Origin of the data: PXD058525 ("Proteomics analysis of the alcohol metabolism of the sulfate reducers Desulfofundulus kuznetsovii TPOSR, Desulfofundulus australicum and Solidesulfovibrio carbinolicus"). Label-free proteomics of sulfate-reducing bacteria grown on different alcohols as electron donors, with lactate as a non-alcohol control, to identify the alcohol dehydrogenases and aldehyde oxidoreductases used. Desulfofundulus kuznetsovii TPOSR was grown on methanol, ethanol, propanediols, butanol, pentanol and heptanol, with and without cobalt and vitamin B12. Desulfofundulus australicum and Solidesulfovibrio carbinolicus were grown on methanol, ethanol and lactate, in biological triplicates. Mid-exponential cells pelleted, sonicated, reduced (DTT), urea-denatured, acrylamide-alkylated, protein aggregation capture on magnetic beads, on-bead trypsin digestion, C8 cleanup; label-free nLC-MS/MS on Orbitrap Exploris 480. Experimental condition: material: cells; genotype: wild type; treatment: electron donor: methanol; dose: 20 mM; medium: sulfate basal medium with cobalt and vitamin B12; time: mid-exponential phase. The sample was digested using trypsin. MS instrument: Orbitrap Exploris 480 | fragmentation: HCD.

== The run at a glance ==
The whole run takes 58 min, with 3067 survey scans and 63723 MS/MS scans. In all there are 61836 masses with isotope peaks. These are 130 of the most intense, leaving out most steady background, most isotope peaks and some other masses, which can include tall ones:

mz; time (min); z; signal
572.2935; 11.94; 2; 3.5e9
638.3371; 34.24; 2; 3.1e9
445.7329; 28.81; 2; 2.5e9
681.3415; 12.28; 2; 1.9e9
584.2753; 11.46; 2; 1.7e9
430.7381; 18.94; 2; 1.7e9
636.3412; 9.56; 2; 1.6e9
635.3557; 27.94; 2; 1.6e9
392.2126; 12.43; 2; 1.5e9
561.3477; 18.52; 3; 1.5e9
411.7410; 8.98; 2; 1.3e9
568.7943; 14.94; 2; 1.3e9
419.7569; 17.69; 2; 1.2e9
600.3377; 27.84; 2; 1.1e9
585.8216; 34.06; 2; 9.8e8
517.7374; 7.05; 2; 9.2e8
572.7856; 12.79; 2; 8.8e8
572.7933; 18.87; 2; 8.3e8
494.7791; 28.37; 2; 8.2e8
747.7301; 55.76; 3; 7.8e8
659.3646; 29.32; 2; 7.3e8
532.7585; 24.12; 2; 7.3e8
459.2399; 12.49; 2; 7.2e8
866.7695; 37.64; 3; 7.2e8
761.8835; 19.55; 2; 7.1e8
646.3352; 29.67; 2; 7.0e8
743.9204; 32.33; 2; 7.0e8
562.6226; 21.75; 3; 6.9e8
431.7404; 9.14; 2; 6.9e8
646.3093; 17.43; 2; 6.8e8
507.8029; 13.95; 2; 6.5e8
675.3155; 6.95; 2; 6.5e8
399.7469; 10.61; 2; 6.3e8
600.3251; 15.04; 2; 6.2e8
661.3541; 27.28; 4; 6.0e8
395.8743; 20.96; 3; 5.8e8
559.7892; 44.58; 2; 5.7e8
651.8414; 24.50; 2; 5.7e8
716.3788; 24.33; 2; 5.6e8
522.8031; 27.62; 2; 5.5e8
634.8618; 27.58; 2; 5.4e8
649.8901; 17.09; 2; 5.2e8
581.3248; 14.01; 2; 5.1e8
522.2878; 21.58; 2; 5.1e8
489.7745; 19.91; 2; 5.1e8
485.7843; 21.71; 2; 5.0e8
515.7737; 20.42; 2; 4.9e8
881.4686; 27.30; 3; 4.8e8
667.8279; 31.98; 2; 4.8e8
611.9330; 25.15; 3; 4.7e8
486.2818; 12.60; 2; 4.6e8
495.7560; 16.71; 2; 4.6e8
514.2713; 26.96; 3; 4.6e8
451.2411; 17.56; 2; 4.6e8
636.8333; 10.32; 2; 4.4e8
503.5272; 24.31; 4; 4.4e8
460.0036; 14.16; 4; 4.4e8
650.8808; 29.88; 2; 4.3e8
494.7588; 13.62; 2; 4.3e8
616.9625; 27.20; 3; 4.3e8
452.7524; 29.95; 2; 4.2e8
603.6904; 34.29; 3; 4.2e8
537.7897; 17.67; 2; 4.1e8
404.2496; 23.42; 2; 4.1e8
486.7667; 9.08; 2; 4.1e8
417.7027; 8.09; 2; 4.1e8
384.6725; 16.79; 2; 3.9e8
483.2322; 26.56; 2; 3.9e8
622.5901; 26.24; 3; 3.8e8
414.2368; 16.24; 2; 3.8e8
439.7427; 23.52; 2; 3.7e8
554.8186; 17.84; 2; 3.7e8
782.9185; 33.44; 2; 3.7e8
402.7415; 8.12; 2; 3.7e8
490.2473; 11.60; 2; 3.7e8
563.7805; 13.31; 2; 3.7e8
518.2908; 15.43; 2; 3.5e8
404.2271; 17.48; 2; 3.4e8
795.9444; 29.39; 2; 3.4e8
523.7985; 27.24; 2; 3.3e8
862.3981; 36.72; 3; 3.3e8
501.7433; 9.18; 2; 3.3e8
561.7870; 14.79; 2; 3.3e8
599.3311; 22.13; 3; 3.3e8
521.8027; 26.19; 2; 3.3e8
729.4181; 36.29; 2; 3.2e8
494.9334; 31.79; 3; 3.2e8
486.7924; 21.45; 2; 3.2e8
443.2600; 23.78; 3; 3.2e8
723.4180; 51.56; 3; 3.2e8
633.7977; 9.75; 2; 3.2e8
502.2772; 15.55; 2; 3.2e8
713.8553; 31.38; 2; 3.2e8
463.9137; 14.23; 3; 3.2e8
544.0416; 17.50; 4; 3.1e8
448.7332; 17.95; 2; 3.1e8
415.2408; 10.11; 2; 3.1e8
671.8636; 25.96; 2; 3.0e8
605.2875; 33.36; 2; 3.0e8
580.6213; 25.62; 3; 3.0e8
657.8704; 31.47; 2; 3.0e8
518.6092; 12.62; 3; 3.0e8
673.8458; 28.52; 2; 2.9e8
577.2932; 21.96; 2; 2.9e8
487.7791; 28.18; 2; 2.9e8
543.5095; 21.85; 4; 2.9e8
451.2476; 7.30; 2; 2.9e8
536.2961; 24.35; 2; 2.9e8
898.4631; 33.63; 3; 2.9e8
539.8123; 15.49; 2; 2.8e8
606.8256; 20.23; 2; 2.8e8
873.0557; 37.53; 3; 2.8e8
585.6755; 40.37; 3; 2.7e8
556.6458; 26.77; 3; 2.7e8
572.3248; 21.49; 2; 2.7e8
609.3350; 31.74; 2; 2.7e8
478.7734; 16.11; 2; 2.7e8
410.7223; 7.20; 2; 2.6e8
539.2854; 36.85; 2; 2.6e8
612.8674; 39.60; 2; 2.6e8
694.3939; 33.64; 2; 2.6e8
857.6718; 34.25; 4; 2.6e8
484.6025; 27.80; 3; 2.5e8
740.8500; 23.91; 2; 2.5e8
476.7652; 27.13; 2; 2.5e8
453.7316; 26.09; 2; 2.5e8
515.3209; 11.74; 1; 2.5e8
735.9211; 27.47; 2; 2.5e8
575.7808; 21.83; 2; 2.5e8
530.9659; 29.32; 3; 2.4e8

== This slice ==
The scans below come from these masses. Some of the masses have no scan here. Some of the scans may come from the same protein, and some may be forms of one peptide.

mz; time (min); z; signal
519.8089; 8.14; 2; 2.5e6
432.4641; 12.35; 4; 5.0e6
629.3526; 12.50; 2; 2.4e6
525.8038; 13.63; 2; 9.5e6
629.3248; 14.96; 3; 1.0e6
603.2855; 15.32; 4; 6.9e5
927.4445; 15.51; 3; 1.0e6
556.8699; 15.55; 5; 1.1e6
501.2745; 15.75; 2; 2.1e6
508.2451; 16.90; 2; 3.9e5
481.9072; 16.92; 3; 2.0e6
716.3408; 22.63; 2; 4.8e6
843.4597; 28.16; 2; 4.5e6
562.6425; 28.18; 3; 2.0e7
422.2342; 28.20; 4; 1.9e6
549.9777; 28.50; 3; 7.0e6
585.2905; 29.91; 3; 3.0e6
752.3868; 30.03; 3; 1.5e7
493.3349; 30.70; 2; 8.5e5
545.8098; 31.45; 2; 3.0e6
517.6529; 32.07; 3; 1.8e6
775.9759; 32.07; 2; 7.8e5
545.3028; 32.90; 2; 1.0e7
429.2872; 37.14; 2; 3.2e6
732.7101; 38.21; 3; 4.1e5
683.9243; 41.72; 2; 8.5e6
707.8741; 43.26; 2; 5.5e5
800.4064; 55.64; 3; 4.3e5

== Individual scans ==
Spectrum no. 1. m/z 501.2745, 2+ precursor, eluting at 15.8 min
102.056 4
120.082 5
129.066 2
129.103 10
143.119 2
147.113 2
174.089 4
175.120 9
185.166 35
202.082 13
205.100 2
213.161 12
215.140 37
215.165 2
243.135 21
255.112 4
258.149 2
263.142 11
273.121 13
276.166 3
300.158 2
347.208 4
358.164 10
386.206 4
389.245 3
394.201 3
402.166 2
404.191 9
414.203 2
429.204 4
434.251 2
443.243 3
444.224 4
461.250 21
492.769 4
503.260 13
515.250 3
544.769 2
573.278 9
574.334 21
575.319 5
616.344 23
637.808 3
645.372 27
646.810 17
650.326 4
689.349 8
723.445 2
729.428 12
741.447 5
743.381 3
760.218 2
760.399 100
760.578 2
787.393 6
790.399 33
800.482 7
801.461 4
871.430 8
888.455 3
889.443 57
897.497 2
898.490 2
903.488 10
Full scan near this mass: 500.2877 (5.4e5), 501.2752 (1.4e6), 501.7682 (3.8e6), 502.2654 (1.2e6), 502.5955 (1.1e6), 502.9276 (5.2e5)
Suggested sequence: NSAIIVGGDR
Estimated confidence: very high
From: DRTGG domain-containing protein (C3Y92_14175, A0A4P6HNG3, Solidesulfovibrio carbinolicus)
Annotated peaks:
ion	m/z
y1	175.120
y4	404.191
y5	503.260
y6	616.344
y7	729.428
b2	202.082
b3	273.121
b4	386.206
b3-H2O	255.112
a2	174.089

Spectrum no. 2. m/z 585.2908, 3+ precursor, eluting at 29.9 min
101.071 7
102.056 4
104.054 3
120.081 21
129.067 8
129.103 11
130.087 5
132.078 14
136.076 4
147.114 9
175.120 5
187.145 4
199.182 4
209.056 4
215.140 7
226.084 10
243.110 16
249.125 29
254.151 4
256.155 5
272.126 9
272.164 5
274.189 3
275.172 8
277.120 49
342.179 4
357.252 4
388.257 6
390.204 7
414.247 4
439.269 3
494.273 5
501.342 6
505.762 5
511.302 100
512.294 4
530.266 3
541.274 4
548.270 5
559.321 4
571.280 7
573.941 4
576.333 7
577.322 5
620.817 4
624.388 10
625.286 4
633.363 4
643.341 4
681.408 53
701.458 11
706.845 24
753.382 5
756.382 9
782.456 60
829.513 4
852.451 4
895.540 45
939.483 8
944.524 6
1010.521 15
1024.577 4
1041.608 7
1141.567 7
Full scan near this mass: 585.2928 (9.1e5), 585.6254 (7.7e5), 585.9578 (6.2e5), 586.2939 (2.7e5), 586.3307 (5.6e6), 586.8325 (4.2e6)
Suggested sequence: NQVGDVMASVKDAYEK
Estimated confidence: very high
From: DRTGG domain-containing protein (C3Y92_14175, A0A4P6HNG3, Solidesulfovibrio carbinolicus)
Annotated peaks:
ion	m/z
y1	147.114
y5	625.286
y6	753.382
y7	852.451
y8	939.483
y9	1010.521
y9²⁺	505.762
y10	1141.567
y10²⁺	571.280
y11²⁺	620.817
y13²⁺	706.845
y14²⁺	756.382
b2	243.110
b3	342.179
y1-H2O	129.103
y1-NH3	130.087
b2-NH3	226.084
imm Q	101.071
imm E	102.056
imm M	104.054
imm Y	136.076

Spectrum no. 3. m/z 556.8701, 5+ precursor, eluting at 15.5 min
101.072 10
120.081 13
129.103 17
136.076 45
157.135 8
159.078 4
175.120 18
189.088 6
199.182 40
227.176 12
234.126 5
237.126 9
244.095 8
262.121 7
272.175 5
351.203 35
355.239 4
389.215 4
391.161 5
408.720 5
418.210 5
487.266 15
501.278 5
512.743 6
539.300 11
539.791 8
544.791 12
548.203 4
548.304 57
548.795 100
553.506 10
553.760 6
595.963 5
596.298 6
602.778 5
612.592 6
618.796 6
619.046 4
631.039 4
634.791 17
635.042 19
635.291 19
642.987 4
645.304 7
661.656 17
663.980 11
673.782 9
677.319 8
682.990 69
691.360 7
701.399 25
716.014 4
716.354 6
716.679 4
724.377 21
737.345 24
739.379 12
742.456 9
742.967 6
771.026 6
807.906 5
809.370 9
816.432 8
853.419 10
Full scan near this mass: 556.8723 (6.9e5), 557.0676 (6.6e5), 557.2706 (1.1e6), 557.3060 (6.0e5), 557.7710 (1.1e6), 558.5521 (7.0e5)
Suggested sequence: IIQDTYGGM(ox)GNHGGGAFSGKDPSKVDR
Estimated confidence: very high
From: S-adenosylmethionine synthase (metK, A0A4P6HGM5, Solidesulfovibrio carbinolicus)
Annotated peaks:
ion	m/z
y1	175.120
y3	389.215
y6	701.399
y6²⁺	351.203
y7	816.432
y7²⁺	408.720
y9²⁺	501.278
y10²⁺	544.791
y15²⁺	739.379
y16²⁺	807.906
y18³⁺	595.963
y20³⁺	663.980
y21³⁺	682.990
y22³⁺	737.345
y23³⁺	771.026
y24³⁺	809.370
b2	227.176
b3	355.239
a2	199.182
internal-QD	244.095
imm Q	101.072
imm F	120.081
imm Y	136.076
y18³⁺+i	596.298

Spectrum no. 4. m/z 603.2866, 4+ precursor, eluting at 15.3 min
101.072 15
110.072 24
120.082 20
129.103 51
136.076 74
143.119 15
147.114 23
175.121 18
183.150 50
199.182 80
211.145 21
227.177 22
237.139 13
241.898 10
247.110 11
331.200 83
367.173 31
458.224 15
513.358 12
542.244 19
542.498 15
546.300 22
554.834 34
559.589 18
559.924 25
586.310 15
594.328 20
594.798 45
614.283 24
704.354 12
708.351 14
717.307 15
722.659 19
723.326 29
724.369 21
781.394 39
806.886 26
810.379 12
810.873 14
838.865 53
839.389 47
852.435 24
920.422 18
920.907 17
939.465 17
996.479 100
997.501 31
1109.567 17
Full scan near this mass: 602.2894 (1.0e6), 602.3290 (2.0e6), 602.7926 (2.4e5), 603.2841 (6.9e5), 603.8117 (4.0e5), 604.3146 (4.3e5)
Against scan 3, this peptide measures about 370.20 Da lighter. Recurring here: scan 3's b2. Shifted by that mass, divided by the ion's charge: that scan's y6 to 331.200 (y3 here), y21³⁺ to 559.589 (y18³⁺ here).
Suggested sequence: IIQDTYGGM(ox)GNHGGGAFSGKDPSK
Estimated confidence: high
From: S-adenosylmethionine synthase (metK, A0A4P6HGM5, Solidesulfovibrio carbinolicus)
Annotated peaks:
ion	m/z
y1	147.114
y3	331.200
y15²⁺	708.351
y17²⁺	810.379
y18²⁺	838.865
y18³⁺	559.589
y19²⁺	920.422
b2	227.177
y1-H2O	129.103
y13-NH3²⁺	614.283
y18-CH4SO²⁺	806.886
a2	199.182
imm Q	101.072
imm H	110.072
imm F	120.082
imm Y	136.076
y18³⁺+i	559.924
y17²⁺+i	810.873

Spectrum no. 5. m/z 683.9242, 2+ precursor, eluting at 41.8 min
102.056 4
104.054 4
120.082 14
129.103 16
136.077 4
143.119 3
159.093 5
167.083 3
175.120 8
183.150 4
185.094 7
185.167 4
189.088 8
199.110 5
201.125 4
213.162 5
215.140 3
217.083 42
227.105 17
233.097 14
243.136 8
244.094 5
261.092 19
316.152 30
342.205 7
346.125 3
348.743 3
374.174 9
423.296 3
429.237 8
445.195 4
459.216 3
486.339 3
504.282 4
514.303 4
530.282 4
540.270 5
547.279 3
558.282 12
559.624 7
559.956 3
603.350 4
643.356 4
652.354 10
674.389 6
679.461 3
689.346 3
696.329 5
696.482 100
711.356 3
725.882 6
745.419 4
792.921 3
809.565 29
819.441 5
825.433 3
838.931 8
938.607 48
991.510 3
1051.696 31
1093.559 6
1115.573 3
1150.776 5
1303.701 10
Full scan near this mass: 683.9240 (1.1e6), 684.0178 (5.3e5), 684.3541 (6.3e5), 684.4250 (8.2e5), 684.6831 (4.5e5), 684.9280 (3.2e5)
Suggested sequence: SEVLEIPIIVVR
Estimated confidence: very high
From: DRTGG domain-containing protein (C3Y92_14175, A0A4P6HNG3, Solidesulfovibrio carbinolicus)
Annotated peaks:
ion	m/z
y1	175.120
y4	486.339
y6	696.482
y6²⁺	348.743
y7	809.565
y8	938.607
y9	1051.696
y10	1150.776
b2	217.083
b3	316.152
b4	429.237
b5	558.282
y6-NH3	679.461
b5-H2O	540.270
a2	189.088
a5	530.282
internal-VL-CO	185.167
internal-VL	213.162
internal-LE-CO	215.140
internal-LE	243.136
internal-EVL	342.205
imm E	102.056
Further peaks fit a co-eluting peptide: EMIPEFPLGVFKDAAKEE, 3+, precursor 684.02. Ions: b2 261.092, b3 374.174, y5 547.279, y10 1093.559, y12 1303.701

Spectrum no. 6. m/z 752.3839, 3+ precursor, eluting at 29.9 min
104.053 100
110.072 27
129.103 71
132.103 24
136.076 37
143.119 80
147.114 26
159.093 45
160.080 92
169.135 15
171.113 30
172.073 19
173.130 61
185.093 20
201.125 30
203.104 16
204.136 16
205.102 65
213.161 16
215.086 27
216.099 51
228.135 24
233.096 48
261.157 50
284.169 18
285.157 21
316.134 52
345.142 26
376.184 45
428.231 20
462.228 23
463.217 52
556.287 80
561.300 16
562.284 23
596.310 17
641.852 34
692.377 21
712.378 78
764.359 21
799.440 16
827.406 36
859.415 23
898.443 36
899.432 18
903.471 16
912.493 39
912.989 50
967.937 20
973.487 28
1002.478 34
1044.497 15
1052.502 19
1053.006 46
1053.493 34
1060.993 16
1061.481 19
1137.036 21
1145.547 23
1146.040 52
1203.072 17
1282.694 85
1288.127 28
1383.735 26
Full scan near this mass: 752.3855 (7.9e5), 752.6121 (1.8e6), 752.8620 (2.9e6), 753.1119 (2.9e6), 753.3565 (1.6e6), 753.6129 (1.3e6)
Suggested sequence: TNESPETLTPVIATHDFQVR
Estimated confidence: high
From: DRTGG domain-containing protein (C3Y92_14175, A0A4P6HNG3, Solidesulfovibrio carbinolicus)
Annotated peaks:
ion	m/z
y8	973.487
y11	1282.694
y11²⁺	641.852
y12	1383.735
y12²⁺	692.377
y14²⁺	799.440
y16²⁺	912.493
b2	216.099
b3	345.142
b10-H2O	1052.502
imm H	110.072
y16²⁺+i	912.989

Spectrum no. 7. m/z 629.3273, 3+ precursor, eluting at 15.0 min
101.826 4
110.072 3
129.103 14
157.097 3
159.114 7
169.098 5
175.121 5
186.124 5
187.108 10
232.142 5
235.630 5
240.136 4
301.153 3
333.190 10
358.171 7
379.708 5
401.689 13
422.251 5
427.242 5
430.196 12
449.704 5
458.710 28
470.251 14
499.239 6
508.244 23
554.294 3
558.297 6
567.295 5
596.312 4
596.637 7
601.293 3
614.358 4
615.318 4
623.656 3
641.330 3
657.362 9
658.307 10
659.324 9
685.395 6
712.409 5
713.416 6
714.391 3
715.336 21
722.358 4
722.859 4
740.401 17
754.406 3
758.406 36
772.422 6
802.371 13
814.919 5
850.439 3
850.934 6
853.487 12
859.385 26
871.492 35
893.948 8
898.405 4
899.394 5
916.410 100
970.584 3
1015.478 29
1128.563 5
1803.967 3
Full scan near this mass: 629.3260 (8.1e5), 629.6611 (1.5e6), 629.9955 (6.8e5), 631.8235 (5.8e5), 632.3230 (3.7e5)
Suggested sequence: VSAGKDVTIVGGSGGMHTGR
Estimated confidence: very high
From: DRTGG domain-containing protein (C3Y92_14175, A0A4P6HNG3, Solidesulfovibrio carbinolicus)
Annotated peaks:
ion	m/z
y1	175.121
y2	232.142
y3	333.190
y4	470.251
y4²⁺	235.630
y5	601.293
y5²⁺	301.153
y6	658.307
y7	715.336
y7²⁺	358.171
y8	802.371
y8²⁺	401.689
y9	859.385
y9²⁺	430.196
y10	916.410
y10²⁺	458.710
y11	1015.478
y11²⁺	508.244
y12	1128.563
y13²⁺	615.318
y15²⁺	722.358
y17²⁺	814.919
y18²⁺	850.439
y18³⁺	567.295
y19²⁺	893.948
b2	187.108
b6	558.297
b7	657.362
b8	758.406
b8²⁺	379.708
b9	871.492
y10-H2O	898.405
y10-NH3	899.394
y10-H2O²⁺	449.704
y11-H2O²⁺	499.239
b2-H2O	169.098
b3-H2O	240.136
b8-H2O	740.401
b9-H2O	853.487
b9-H2O²⁺	427.242
a2	159.114
prec-NH3³⁺	623.656
internal-VG-CO	129.103
internal-VG	157.097
internal-GK	186.124
imm H	110.072
y15²⁺+i	722.859
y18²⁺+i	850.934

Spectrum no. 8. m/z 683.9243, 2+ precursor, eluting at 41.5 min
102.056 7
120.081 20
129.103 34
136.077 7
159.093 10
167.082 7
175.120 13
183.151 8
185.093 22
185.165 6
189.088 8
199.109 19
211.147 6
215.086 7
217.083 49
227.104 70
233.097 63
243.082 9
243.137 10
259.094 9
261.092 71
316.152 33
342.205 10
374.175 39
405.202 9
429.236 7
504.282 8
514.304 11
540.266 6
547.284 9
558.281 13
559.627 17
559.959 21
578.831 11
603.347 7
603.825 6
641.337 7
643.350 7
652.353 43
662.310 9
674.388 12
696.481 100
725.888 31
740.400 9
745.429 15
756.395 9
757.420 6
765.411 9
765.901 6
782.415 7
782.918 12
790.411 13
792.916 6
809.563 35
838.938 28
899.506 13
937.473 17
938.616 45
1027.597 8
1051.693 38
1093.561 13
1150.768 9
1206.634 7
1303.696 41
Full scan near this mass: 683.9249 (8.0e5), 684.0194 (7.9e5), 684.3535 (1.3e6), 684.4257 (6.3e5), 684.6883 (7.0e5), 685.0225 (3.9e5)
The same precursor as scan 5 and at about the same time. The peaks in common include that scan's b4, b5, y1, y6, y7, y8, y9 and y10.
Suggested sequence: SEVLEIPIIVVR
Estimated confidence: very high
From: DRTGG domain-containing protein (C3Y92_14175, A0A4P6HNG3, Solidesulfovibrio carbinolicus)
Annotated peaks:
ion	m/z
y1	175.120
y6	696.481
y7	809.563
y8	938.616
y9	1051.693
y10	1150.768
b2	217.083
b3	316.152
b4	429.236
b5	558.281
b5-H2O	540.266
a2	189.088
internal-EVL	342.205
imm E	102.056
Further peaks fit a co-eluting peptide: EMIPEFPLGVFKDAAKEE, 3+, precursor 684.02. Ions: b2 261.092, b3 374.175, y3 405.202, y8 937.473, y10 1093.561, y12 1303.696

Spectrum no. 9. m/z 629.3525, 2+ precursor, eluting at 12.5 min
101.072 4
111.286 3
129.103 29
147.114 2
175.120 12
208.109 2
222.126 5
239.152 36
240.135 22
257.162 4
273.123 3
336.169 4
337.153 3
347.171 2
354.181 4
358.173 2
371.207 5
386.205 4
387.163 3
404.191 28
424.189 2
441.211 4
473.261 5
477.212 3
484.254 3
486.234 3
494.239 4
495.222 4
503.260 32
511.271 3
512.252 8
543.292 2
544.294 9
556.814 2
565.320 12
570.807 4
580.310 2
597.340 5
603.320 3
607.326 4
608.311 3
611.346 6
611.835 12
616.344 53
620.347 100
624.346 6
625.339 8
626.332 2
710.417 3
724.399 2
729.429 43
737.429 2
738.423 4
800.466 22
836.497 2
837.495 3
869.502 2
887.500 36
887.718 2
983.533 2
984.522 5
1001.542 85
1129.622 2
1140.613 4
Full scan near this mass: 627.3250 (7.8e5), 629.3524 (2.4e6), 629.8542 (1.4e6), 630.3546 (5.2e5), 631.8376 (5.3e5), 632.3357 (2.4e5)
Compared with scan 1, this peptide measures about 256.16 Da heavier. Recurring here: that scan's y1, y4, y5, y6 and y7.
Suggested sequence: QKNSAIIVGGDR
Estimated confidence: very high
From: DRTGG domain-containing protein (C3Y92_14175, A0A4P6HNG3, Solidesulfovibrio carbinolicus)
Annotated peaks:
ion	m/z
y1	175.120
y3	347.171
y4	404.191
y5	503.260
y6	616.344
y7	729.429
y8	800.466
y9	887.500
y10	1001.542
y11²⁺	565.320
b2	257.162
b3	371.207
y2-NH3	273.123
y4-NH3	387.163
y5-NH3	486.234
y10-H2O	983.533
y10-NH3	984.522
y11-NH3²⁺	556.814
b2-H2O	239.152
b2-NH3	240.135
b3-NH3	354.181
b4-NH3	441.211
b5-H2O	511.271
b5-NH3	512.252
b6-H2O	624.346
b6-NH3	625.339
b7-H2O	737.429
b7-NH3	738.423
b8-H2O	836.497
b8-NH3	837.495
a1	101.072
prec-H2O²⁺	620.347
internal-NSAI	386.205

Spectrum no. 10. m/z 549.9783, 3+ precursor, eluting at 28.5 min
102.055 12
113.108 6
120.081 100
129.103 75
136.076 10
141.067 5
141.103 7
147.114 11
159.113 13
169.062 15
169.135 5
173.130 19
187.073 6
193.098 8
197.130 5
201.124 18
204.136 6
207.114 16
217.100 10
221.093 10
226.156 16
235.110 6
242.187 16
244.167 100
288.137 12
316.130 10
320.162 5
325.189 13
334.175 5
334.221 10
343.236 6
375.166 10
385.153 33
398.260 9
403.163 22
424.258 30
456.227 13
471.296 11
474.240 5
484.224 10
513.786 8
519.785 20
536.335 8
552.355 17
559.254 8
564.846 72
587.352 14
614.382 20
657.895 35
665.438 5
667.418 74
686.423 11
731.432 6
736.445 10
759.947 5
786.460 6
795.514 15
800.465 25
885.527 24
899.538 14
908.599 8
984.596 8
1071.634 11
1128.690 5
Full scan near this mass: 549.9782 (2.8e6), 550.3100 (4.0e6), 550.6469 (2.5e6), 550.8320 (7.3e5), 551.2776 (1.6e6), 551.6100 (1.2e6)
Suggested sequence: EGFSVGYLKPVGAVPK
Estimated confidence: very high
From: DRTGG domain-containing protein (C3Y92_14175, A0A4P6HNG3, Solidesulfovibrio carbinolicus)
Annotated peaks:
ion	m/z
y1	147.114
y2	244.167
y3	343.236
y5	471.296
y7	667.418
y8	795.514
y8²⁺	398.260
y9	908.599
y10²⁺	536.335
y11	1128.690
y11²⁺	564.846
y12²⁺	614.382
y13²⁺	657.895
y14²⁺	731.432
y15²⁺	759.947
b2	187.073
y1-H2O	129.103
y2-H2O	226.156
b2-H2O	169.062
b3-H2O	316.130
b4-H2O	403.163
b6-H2O	559.254
a1	102.055
internal-PV-CO	169.135
internal-GY-CO	193.098
internal-PV	197.130
internal-FS-CO	207.114
internal-FS-H2O	217.100
internal-GY	221.093
internal-FS	235.110
internal-LK	242.187
internal-VGY	320.162
internal-PVGA	325.189
internal-FSV	334.175
internal-PVGAV	424.258
imm F	120.081
imm Y	136.076
Further peaks fit a co-eluting peptide: SLVNVGNLVGK, 2+, precursor 550.33. Ions: b2 201.124, y2 204.136, y6 587.352, y7 686.423, y8 800.465, y9 899.538

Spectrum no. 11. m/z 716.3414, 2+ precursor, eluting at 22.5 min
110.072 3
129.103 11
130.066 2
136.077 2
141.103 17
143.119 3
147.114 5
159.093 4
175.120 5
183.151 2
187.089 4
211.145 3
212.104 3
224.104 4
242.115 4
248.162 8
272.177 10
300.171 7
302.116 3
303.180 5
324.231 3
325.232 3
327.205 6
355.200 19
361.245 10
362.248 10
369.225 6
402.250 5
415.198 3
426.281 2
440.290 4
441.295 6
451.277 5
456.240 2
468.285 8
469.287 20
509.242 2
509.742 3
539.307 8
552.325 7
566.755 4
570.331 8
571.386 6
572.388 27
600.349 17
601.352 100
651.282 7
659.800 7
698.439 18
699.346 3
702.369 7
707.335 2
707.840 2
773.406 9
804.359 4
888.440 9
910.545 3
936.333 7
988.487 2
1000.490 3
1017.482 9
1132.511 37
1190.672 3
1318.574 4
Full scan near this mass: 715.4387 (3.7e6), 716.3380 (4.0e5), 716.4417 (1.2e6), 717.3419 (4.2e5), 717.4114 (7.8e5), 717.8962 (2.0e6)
Suggested sequence: LWDEDAYHVQR
Estimated confidence: very high
From: DRTGG domain-containing protein (C3Y92_14175, A0A4P6HNG3, Solidesulfovibrio carbinolicus)
Annotated peaks:
ion	m/z
y1	175.120
y2	303.180
y3	402.250
y4	539.307
y5	702.369
y6	773.406
y7	888.440
y8	1017.482
y8²⁺	509.242
y9	1132.511
y9²⁺	566.755
y10	1318.574
y10²⁺	659.800
b2	300.171
b3	415.198
y10-NH3²⁺	651.282
a2	272.177
prec-H2O²⁺	707.335
imm H	110.072
imm Y	136.077
imm W	159.093
prec-H2O²⁺+i	707.840

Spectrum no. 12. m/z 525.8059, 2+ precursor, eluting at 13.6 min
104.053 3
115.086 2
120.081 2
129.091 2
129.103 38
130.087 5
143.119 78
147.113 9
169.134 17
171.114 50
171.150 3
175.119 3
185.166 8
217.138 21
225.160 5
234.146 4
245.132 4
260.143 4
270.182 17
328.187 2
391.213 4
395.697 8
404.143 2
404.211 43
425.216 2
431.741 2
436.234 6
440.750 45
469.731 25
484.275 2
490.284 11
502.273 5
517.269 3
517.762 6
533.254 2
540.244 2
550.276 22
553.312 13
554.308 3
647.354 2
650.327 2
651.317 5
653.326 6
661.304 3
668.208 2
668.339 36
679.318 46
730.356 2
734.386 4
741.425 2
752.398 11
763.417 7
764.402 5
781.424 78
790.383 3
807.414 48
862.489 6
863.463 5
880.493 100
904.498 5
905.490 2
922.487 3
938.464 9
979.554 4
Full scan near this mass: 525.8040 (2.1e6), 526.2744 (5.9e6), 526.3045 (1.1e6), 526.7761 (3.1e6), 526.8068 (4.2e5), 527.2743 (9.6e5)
Suggested sequence: AVVIDRYSK
Estimated confidence: very high
From: DRTGG domain-containing protein (C3Y92_14175, A0A4P6HNG3, Solidesulfovibrio carbinolicus)
Annotated peaks:
ion	m/z
y1	147.113
y2	234.146
y4	553.312
y5	668.339
y6	781.424
y6²⁺	391.213
y7	880.493
y7²⁺	440.750
y8	979.554
y8²⁺	490.284
b2	171.114
b3	270.182
b8	904.498
y1-H2O	129.103
y1-NH3	130.087
y5-H2O	650.327
y5-NH3	651.317
y6-H2O	763.417
y6-NH3	764.402
y7-H2O	862.489
y7-NH3	863.463
y7-H2O²⁺	431.741
a2	143.119
internal-VID	328.187
Further peaks fit a co-eluting peptide: LMKENGFGR, 2+, precursor 526.27. Ions: y1 175.119, b2 245.132, y4 436.234, b4 502.273, y5 550.276, y6 679.318, y7 807.414

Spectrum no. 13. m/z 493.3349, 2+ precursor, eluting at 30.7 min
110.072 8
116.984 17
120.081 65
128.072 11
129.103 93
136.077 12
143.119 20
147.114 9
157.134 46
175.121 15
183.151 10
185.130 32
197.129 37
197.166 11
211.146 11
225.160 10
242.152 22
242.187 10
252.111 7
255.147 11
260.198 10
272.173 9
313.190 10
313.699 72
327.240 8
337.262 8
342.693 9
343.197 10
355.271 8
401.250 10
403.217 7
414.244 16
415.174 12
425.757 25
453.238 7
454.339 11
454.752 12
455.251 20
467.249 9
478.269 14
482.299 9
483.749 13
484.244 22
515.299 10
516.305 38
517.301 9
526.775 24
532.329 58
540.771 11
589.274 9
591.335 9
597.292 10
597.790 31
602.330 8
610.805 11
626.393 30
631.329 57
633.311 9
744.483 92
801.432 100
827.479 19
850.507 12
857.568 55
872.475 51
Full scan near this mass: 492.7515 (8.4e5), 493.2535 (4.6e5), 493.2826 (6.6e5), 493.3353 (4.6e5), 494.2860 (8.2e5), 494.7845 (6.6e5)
Suggested sequence: KLIVPFLR
Estimated confidence: moderate
From: DRTGG domain-containing protein (C3Y92_14175, A0A4P6HNG3, Solidesulfovibrio carbinolicus), if the peptide is right
Annotated peaks:
ion	m/z
y1	175.121
y4	532.329
y6	744.483
y7	857.568
b2	242.187
b3	355.271
b4	454.339
y4-NH3	515.299
b2-NH3	225.160
b3-H2O	337.262
imm F	120.081
Further peaks fit a co-eluting peptide: LAGIDLMPR, 2+, precursor 493.28. Ions: b2 185.130, b3 242.152, y2 272.173, y3 403.217, y5 631.329, y7 801.432, y8 872.475

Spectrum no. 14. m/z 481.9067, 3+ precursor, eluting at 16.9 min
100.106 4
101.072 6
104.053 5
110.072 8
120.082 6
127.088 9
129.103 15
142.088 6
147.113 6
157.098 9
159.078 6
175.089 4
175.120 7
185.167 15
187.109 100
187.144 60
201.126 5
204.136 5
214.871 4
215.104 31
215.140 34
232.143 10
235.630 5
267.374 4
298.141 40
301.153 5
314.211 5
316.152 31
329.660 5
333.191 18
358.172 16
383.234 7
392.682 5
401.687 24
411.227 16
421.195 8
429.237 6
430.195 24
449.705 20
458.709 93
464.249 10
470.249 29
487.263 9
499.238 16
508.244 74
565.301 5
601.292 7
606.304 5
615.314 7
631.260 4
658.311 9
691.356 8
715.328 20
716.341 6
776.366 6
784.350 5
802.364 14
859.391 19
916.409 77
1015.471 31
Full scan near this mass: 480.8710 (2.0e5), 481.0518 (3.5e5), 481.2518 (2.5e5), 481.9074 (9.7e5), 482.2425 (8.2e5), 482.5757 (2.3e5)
Against scan 7, the neutral mass is about 442.26 Da lighter. The peaks in common include that scan's y8²⁺, y9, y9²⁺, y10, y10²⁺, y11, y11²⁺ and y13²⁺. Shifted by that mass: scan 7's b7 to 215.104 (b2 here), b8 to 316.152 (b3 here), b9 to 429.237 (b4 here).
Suggested sequence: DVTIVGGSGGMHTGR
Estimated confidence: very high
From: DRTGG domain-containing protein (C3Y92_14175, A0A4P6HNG3, Solidesulfovibrio carbinolicus)
Annotated peaks:
ion	m/z
y1	175.120
y2	232.143
y3	333.191
y4	470.249
y4²⁺	235.630
y5	601.292
y5²⁺	301.153
y6	658.311
y6²⁺	329.660
y7	715.328
y7²⁺	358.172
y8	802.364
y8²⁺	401.687
y9	859.391
y9²⁺	430.195
y10	916.409
y10²⁺	458.709
y11	1015.471
y11²⁺	508.244
y13²⁺	615.314
b2	215.104
b3	316.152
b4	429.237
y8-H2O	784.350
y8-H2O²⁺	392.682
y9-H2O²⁺	421.195
y10-H2O²⁺	449.705
y11-H2O²⁺	499.238
y13-H2O²⁺	606.304
b3-H2O	298.141
b4-H2O	411.227
a2	187.109
internal-VG-CO	129.103
internal-VG	157.098
internal-TG	159.078
internal-TI-CO	187.144
internal-VT	201.126
internal-TI	215.140
internal-VTI	314.211
imm M	104.053
imm H	110.072

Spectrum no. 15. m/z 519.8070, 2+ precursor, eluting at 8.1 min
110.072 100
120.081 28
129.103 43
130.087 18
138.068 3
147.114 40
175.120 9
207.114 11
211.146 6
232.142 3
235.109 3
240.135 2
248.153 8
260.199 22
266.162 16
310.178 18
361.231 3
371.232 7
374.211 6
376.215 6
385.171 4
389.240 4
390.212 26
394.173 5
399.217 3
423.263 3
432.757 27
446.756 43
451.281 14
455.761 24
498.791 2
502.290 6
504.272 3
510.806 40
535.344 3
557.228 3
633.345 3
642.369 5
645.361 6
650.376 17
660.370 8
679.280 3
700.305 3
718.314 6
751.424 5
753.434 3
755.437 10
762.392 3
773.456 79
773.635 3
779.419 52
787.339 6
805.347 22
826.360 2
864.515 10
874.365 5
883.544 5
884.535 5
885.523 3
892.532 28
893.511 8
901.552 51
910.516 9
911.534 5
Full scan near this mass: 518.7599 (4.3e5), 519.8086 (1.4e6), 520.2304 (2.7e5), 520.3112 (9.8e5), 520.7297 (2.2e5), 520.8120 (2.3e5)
Suggested sequence: HKLRDEIK
Estimated confidence: very high
From: DRTGG domain-containing protein (C3Y92_14175, A0A4P6HNG3, Solidesulfovibrio carbinolicus)
Annotated peaks:
ion	m/z
y1	147.114
y2	260.199
y3	389.240
y4	504.272
y5	660.370
y6	773.456
y7	901.552
y7²⁺	451.281
b2	266.162
b4	535.344
b5	650.376
b6	779.419
b6²⁺	390.212
b7²⁺	446.756
y1-H2O	129.103
y1-NH3	130.087
y3-H2O	371.232
y5-H2O	642.369
y6-H2O	755.437
y7-H2O	883.544
y7-NH3	884.535
b2-H2O	248.153
b3-H2O	361.231
b5-NH3	633.345
b6-NH3	762.392
a6	751.424
prec-H2O²⁺	510.806
imm H	110.072

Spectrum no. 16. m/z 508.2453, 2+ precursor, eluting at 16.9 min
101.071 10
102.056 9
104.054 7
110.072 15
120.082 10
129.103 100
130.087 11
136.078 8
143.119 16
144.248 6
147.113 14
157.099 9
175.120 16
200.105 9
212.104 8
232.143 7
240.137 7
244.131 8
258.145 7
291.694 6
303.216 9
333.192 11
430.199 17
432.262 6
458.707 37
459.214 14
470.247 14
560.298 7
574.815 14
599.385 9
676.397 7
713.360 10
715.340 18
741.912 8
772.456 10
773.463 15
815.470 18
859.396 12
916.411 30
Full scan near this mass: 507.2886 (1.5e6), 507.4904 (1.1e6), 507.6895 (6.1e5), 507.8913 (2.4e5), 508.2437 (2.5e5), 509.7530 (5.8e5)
Compared with scan 14, the neutral mass is about 428.22 Da lighter. The two peak together, so the shorter may have broken off the longer in the ion source. The peaks in common include that scan's y2, y3, y4, y7, y9, y9²⁺, y10 and y10²⁺.
Suggested sequence: VGGSGGMHTGR
Estimated confidence: very high
From: DRTGG domain-containing protein (C3Y92_14175, A0A4P6HNG3, Solidesulfovibrio carbinolicus)
Annotated peaks:
ion	m/z
y1	175.120
y2	232.143
y3	333.192
y4	470.247
y7	715.340
y9	859.396
y9²⁺	430.199
y10	916.411
y10²⁺	458.707
b2	157.099
a2	129.103
imm M	104.054
imm H	110.072

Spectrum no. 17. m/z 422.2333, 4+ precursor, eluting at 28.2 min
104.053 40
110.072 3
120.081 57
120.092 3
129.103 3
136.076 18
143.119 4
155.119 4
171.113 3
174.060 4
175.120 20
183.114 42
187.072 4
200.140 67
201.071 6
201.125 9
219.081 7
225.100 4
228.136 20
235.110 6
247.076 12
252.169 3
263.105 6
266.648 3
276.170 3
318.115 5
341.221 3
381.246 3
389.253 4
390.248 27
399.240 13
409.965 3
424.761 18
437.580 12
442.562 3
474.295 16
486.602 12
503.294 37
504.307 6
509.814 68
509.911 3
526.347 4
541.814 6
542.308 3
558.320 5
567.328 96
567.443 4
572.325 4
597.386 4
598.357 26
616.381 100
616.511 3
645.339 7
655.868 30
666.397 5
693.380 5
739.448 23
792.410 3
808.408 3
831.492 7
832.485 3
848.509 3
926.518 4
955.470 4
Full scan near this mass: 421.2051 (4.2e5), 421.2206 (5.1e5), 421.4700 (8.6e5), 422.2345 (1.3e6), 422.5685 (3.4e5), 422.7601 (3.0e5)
Suggested sequence: EVFDLRPYYISKR
Estimated confidence: very high
From: S-adenosylmethionine synthase (metK, A0A4P6HGM5, Solidesulfovibrio carbinolicus)
Annotated peaks:
ion	m/z
y1	175.120
y3	390.248
y4²⁺	252.169
y5	666.397
y7	926.518
y8²⁺	541.814
y9²⁺	598.357
y9³⁺	399.240
y10²⁺	655.868
y10³⁺	437.580
y11³⁺	486.602
a2	201.125
imm F	120.081
imm Y	136.076

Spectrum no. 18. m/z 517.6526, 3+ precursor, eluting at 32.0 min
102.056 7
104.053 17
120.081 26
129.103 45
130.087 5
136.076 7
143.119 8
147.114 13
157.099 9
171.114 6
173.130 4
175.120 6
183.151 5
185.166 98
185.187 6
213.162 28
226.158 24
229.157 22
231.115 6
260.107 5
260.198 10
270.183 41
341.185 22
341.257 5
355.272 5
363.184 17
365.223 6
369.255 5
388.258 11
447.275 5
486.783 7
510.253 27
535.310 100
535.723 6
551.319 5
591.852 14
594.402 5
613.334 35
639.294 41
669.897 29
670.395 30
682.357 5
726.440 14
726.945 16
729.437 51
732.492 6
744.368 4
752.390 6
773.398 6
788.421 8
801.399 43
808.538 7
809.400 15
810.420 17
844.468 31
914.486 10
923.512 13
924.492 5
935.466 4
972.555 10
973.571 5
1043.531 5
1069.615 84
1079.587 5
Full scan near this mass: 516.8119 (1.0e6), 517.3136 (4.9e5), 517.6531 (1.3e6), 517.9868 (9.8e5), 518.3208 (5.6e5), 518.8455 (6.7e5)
Suggested sequence: VLGVIPKDPLMGAIK
Estimated confidence: very high
From: DRTGG domain-containing protein (C3Y92_14175, A0A4P6HNG3, Solidesulfovibrio carbinolicus)
Annotated peaks:
ion	m/z
y1	147.114
y2	260.198
y4	388.258
y7	729.437
y7²⁺	365.223
y8	844.468
y9	972.555
y9²⁺	486.783
y10	1069.615
y10²⁺	535.310
y11²⁺	591.852
y13²⁺	669.897
y14²⁺	726.440
b2	213.162
b3	270.183
b4	369.255
y1-H2O	129.103
y1-NH3	130.087
a2	185.166
a4	341.257
internal-LG-CO	143.119
internal-GV	157.099
internal-LG	171.114
internal-PK	226.158
internal-MGA	260.107
internal-PKD	341.185
internal-PKDPL	551.319
imm M	104.053
y13²⁺+i	670.395
y14²⁺+i	726.945
Further peaks fit a co-eluting peptide: RVLEDMGLEFGMR, 3+, precursor 518.26. Ions: y1 175.120, y3 363.184, y4 510.253, b5 613.334, y5 639.294, b7 801.399, y7 809.400, b8 914.486, b9 1043.531

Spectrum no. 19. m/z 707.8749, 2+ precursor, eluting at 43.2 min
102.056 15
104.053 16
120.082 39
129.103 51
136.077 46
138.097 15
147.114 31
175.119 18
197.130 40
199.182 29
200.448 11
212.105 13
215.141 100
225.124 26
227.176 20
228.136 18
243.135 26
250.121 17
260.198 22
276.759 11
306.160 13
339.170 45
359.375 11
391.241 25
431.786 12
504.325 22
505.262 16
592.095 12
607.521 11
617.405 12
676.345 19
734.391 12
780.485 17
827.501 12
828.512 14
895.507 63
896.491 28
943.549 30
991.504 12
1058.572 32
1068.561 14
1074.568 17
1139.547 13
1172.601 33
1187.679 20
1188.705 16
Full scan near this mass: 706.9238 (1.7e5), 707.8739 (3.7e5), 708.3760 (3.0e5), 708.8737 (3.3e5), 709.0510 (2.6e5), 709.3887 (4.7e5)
Suggested sequence: ELNYDYLLMLK
Estimated confidence: very high
From: DRTGG domain-containing protein (C3Y92_14175, A0A4P6HNG3, Solidesulfovibrio carbinolicus)
Annotated peaks:
ion	m/z
y1	147.114
y2	260.198
y3	391.241
y4	504.325
y5	617.405
y6	780.485
y7	895.507
y8	1058.572
y9	1172.601
b2	243.135
y1-H2O	129.103
b2-H2O	225.124
b3-H2O	339.170
a1	102.056
a2	215.141
internal-LL-CO	199.182
internal-LL	227.176
internal-LN	228.136
imm M	104.053
imm Y	136.077

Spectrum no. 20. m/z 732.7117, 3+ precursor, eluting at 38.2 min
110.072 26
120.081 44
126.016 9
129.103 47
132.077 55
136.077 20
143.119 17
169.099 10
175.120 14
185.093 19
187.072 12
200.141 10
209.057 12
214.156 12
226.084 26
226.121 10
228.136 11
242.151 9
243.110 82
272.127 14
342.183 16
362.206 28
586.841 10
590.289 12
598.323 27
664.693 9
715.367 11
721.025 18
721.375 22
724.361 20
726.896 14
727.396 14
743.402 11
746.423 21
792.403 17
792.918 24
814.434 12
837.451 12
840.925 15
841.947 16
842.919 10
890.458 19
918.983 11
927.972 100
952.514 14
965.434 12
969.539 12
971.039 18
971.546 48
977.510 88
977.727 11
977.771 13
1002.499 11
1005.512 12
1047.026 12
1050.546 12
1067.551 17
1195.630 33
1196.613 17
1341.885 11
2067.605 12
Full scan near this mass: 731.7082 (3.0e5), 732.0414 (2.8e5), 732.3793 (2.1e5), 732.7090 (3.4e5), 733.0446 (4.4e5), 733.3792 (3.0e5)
Against scan 2, the neutral mass is about 442.26 Da heavier. Recurring here: that scan's b2 and b3. Shifted by that mass, divided by the ion's charge: scan 2's y5 to 1067.551 (y10 here), y6 to 1195.630 (y11 here), y9²⁺ to 726.896 (y14²⁺ here), y10²⁺ to 792.403 (y15²⁺ here), y11²⁺ to 841.947 (y16²⁺ here).
Suggested sequence: NQVGDVMASVKDAYEKVSAGK
Estimated confidence: high
From: DRTGG domain-containing protein (C3Y92_14175, A0A4P6HNG3, Solidesulfovibrio carbinolicus)
Annotated peaks:
ion	m/z
y4	362.206
y9	952.514
y10	1067.551
y11	1195.630
y11²⁺	598.323
y14²⁺	726.896
y15²⁺	792.403
y16²⁺	841.947
y18²⁺	927.972
y19²⁺	977.510
b2	243.110
b3	342.183
y1-H2O	129.103
y17-H2O²⁺	890.458
y18-H2O²⁺	918.983
b2-NH3	226.084
internal-DA	187.072
internal-QV-CO	200.141
internal-QV	228.136
internal-VGD	272.127
imm Y	136.077
y14²⁺+i	727.396

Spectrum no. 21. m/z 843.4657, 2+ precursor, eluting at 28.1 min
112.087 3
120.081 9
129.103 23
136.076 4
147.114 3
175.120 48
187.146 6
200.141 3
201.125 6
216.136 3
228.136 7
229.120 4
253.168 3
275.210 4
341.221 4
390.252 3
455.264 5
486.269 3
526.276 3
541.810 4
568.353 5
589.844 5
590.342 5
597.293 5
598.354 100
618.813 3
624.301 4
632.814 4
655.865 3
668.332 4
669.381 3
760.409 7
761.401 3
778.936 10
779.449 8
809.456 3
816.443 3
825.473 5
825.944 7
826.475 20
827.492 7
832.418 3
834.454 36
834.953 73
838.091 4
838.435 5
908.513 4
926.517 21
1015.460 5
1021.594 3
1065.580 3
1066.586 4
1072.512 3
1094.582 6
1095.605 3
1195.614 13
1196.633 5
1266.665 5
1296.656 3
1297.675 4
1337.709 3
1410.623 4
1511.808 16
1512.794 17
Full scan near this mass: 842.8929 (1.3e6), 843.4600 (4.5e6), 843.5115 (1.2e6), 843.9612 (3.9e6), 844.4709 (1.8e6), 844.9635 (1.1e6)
The same neutral mass as scan 17, in a different charge state and at about the same time. Shared peaks include that scan's y1, y3, y7, y8²⁺, y9²⁺ and y10²⁺.
Suggested sequence: EVFDLRPYYISKR
Estimated confidence: high
From: S-adenosylmethionine synthase (metK, A0A4P6HGM5, Solidesulfovibrio carbinolicus)
Annotated peaks:
ion	m/z
y1	175.120
y3	390.252
y7	926.517
y8²⁺	541.810
y9²⁺	598.354
y10²⁺	655.865
y12²⁺	778.936
b2	229.120
b6	760.409
b10	1296.656
b12	1511.808
y7-H2O	908.513
y8-NH3	1065.580
y9-NH3²⁺	589.844
a2	201.125
prec-H2O²⁺	834.454
prec-NH3²⁺	834.953
internal-SK	216.136
imm R-NH3	112.087
imm F	120.081
imm Y	136.076
y9-NH3²⁺+i	590.342
y8-NH3+i	1066.586

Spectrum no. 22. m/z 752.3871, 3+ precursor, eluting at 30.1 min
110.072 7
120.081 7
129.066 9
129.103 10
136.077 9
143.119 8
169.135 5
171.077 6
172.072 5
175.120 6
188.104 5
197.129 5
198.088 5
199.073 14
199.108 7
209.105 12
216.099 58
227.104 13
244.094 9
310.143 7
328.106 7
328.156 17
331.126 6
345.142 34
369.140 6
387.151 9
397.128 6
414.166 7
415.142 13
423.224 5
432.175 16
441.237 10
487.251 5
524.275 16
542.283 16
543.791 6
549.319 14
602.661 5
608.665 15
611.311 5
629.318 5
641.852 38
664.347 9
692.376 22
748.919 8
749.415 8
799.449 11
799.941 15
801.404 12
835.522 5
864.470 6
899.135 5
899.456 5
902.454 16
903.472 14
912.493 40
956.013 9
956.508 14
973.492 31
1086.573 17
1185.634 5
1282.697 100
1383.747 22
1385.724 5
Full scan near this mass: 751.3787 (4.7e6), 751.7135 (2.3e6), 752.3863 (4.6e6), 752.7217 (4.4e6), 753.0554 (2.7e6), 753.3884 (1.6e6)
Same precursor as scan 6 and at about the same time. The peaks in common include that scan's b3, y8, y11, y11²⁺, y12, y12²⁺, y14²⁺ and y16²⁺.
Suggested sequence: TNESPETLTPVIATHDFQVR
Estimated confidence: very high
From: DRTGG domain-containing protein (C3Y92_14175, A0A4P6HNG3, Solidesulfovibrio carbinolicus)
Annotated peaks:
ion	m/z
y1	175.120
y4	549.319
y5	664.347
y6	801.404
y7	902.454
y8	973.492
y8²⁺	487.251
y9	1086.573
y9²⁺	543.791
y10	1185.634
y11	1282.697
y11²⁺	641.852
y12	1383.747
y12²⁺	692.376
y13²⁺	748.919
y14²⁺	799.449
y16²⁺	912.493
y17²⁺	956.013
b2	216.099
b3	345.142
b4	432.175
b2-H2O	198.088
b2-NH3	199.073
b4-H2O	414.166
a2	188.104
internal-PV-CO	169.135
internal-PV	197.129
internal-TP	199.108
internal-PE	227.104
internal-NE	244.094
internal-NES	331.126
internal-PETL	441.237
internal-PETLT	542.283
imm H	110.072
imm F	120.081
y13²⁺+i	749.415
y17²⁺+i	956.508

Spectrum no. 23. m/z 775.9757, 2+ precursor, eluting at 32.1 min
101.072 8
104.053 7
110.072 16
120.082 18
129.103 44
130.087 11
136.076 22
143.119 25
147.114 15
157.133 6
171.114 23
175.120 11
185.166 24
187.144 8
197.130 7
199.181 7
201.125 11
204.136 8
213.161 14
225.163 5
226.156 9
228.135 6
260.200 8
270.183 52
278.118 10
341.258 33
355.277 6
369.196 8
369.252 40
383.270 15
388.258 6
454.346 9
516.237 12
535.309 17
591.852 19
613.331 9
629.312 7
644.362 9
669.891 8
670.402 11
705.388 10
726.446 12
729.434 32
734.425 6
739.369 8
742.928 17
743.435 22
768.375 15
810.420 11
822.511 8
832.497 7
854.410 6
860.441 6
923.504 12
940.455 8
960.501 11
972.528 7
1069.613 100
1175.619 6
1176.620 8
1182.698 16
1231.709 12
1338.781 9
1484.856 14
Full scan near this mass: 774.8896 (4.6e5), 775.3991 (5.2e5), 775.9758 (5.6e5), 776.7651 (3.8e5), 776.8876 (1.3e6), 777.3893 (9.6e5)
The same neutral mass as scan 18, in a different charge state and at about the same time. Shared peaks include scan 18's y2, y4, y7, y10, y10²⁺, y11²⁺, y13²⁺ and y14²⁺.
Suggested sequence: VLGVIPKDPLMGAIK
Estimated confidence: very high
From: DRTGG domain-containing protein (C3Y92_14175, A0A4P6HNG3, Solidesulfovibrio carbinolicus)
Annotated peaks:
ion	m/z
y1	147.114
y2	260.200
y4	388.258
y7	729.434
y10	1069.613
y10²⁺	535.309
y11	1182.698
y11²⁺	591.852
y13	1338.781
y13²⁺	669.891
y14²⁺	726.446
b2	213.161
b3	270.183
b4	369.252
b8	822.511
y1-H2O	129.103
y1-NH3	130.087
a2	185.166
a4	341.258
internal-LG-CO	143.119
internal-LG	171.114
internal-PK	226.156
internal-LGVI	383.270
imm M	104.053

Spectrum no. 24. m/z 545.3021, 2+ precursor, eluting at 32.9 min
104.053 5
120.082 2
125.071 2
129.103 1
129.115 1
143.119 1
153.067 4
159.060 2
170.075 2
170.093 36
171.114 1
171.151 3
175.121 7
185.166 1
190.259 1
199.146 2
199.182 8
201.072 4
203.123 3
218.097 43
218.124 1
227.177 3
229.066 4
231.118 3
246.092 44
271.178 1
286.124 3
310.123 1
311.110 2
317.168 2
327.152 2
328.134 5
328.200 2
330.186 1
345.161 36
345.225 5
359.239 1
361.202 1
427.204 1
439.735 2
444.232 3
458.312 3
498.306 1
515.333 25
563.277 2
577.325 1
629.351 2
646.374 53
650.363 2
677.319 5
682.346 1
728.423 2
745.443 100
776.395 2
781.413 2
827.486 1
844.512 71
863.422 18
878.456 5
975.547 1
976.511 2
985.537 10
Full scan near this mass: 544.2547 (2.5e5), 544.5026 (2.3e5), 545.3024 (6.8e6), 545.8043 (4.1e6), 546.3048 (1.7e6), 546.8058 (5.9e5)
Suggested sequence: NMVVMGLGLR
Estimated confidence: very high
From: DRTGG domain-containing protein (C3Y92_14175, A0A4P6HNG3, Solidesulfovibrio carbinolicus)
Annotated peaks:
ion	m/z
y1	175.121
y3	345.225
y4	458.312
y5	515.333
y6	646.374
y7	745.443
y8	844.512
y9	975.547
b2	246.092
b3	345.161
b4	444.232
y2-NH3	271.178
y3-NH3	328.200
y5-NH3	498.306
y6-NH3	629.351
y7-NH3	728.423
y8-NH3	827.486
b2-NH3	229.066
b3-H2O	327.152
b3-NH3	328.134
b4-NH3	427.204
a2	218.097
a3	317.168
internal-GL-CO	143.119
internal-GL	171.114
internal-VV-CO	171.151
internal-VV	199.146
internal-MV-CO	203.123
internal-MV	231.118
internal-MVV	330.186
imm M	104.053
imm R	129.115

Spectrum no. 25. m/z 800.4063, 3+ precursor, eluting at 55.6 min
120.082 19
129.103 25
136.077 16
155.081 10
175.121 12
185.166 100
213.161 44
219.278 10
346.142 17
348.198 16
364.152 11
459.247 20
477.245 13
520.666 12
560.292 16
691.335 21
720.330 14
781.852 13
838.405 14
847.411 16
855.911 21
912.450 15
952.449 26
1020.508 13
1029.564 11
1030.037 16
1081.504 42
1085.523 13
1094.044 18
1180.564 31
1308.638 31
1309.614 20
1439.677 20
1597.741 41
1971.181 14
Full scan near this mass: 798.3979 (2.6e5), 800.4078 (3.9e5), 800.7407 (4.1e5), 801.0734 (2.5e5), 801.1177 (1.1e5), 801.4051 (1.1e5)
Suggested sequence: IVESFLIGTMQVENFMTHFR
Estimated confidence: very high
From: DRTGG domain-containing protein (C3Y92_14175, A0A4P6HNG3, Solidesulfovibrio carbinolicus)
Annotated peaks:
ion	m/z
y1	175.121
y3	459.247
y4	560.292
y5	691.335
y6	838.405
y7	952.449
y8	1081.504
y9	1180.564
y10	1308.638
y11	1439.677
y11²⁺	720.330
y13	1597.741
y14²⁺	855.911
y15²⁺	912.450
b2	213.161
y14-NH3²⁺	847.411
y17-H2O²⁺	1020.508
y18-NH3²⁺	1085.523
a2	185.166
internal-ESF-H2O	346.142
internal-ESF	364.152
imm F	120.082

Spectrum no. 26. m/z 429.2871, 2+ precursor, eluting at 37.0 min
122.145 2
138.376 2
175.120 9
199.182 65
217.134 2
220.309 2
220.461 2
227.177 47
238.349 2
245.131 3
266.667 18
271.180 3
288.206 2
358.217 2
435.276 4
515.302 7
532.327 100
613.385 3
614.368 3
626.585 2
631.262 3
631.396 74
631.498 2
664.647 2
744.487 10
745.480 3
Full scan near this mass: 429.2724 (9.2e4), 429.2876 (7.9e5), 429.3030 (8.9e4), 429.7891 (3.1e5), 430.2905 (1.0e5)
Suggested sequence: LIVPFLR
Estimated confidence: very high
From: DRTGG domain-containing protein (C3Y92_14175, A0A4P6HNG3, Solidesulfovibrio carbinolicus)
Annotated peaks:
ion	m/z
y1	175.120
y2	288.206
y3	435.276
y4	532.327
y4²⁺	266.667
y5	631.396
y6	744.487
b2	227.177
y2-NH3	271.180
y4-NH3	515.302
y5-NH3	614.368
a2	199.182
internal-PF-CO	217.134
internal-PF	245.131
internal-PFL	358.217

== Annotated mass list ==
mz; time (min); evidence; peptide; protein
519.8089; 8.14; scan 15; HKLRDEIK; DRTGG domain-containing protein (A0A4P6HNG3)
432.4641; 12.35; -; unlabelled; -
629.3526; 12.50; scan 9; QKNSAIIVGGDR; DRTGG domain-containing protein (A0A4P6HNG3)
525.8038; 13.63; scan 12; AVVIDRYSK; DRTGG domain-containing protein (A0A4P6HNG3)
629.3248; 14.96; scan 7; VSAGKDVTIVGGSGGMHTGR; DRTGG domain-containing protein (A0A4P6HNG3)
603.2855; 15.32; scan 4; IIQDTYGGM(ox)GNHGGGAFSGKDPSK; metK
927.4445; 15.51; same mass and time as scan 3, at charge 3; IIQDTYGGM(ox)GNHGGGAFSGKDPSKVDR; metK
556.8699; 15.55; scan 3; IIQDTYGGM(ox)GNHGGGAFSGKDPSKVDR; metK
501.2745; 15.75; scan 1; NSAIIVGGDR; DRTGG domain-containing protein (A0A4P6HNG3)
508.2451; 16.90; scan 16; VGGSGGMHTGR; DRTGG domain-containing protein (A0A4P6HNG3)
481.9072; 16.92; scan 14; DVTIVGGSGGMHTGR; DRTGG domain-containing protein (A0A4P6HNG3)
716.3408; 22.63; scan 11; LWDEDAYHVQR; DRTGG domain-containing protein (A0A4P6HNG3)
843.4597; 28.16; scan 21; EVFDLRPYYISKR; metK
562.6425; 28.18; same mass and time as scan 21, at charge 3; EVFDLRPYYISKR; metK
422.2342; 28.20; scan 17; EVFDLRPYYISKR; metK
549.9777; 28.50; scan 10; EGFSVGYLKPVGAVPK; DRTGG domain-containing protein (A0A4P6HNG3)
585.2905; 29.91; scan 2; NQVGDVMASVKDAYEK; DRTGG domain-containing protein (A0A4P6HNG3)
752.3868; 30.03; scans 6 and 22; TNESPETLTPVIATHDFQVR; DRTGG domain-containing protein (A0A4P6HNG3)
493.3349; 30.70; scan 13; KLIVPFLR (uncertain); DRTGG domain-containing protein (A0A4P6HNG3), if the peptide is right
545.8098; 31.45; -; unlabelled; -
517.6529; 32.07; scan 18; VLGVIPKDPLMGAIK; DRTGG domain-containing protein (A0A4P6HNG3)
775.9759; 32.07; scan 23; VLGVIPKDPLMGAIK; DRTGG domain-containing protein (A0A4P6HNG3)
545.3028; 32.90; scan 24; NMVVMGLGLR; DRTGG domain-containing protein (A0A4P6HNG3)
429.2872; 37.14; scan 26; LIVPFLR; DRTGG domain-containing protein (A0A4P6HNG3)
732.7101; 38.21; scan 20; NQVGDVMASVKDAYEKVSAGK; DRTGG domain-containing protein (A0A4P6HNG3)
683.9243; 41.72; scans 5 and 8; SEVLEIPIIVVR; DRTGG domain-containing protein (A0A4P6HNG3)
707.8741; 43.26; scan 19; ELNYDYLLMLK; DRTGG domain-containing protein (A0A4P6HNG3)
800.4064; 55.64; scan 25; IVESFLIGTMQVENFMTHFR; DRTGG domain-containing protein (A0A4P6HNG3)

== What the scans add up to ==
- Scans 1, 2, 5, 6, 7, 8, 9, 10, 11, 12, 14, 15, 16, 18, 19, 20, 22, 23, 24, 25 and 26: 18 peptides of DRTGG domain-containing protein (C3Y92_14175, A0A4P6HNG3, Solidesulfovibrio carbinolicus). These scans cover residues 16-25, 29-44, 50-60, 64-83, 87-122, 139-158, 184-190, 196-210, 232-251, 253-264, 295-306 and 323-330 of its 353 residues. Scan 13 may belong here too.
- Scans 3, 4, 17 and 21: 3 peptides of S-adenosylmethionine synthase (metK, A0A4P6HGM5, Solidesulfovibrio carbinolicus). These scans cover residues 251-277 and 336-348 of its 389 residues.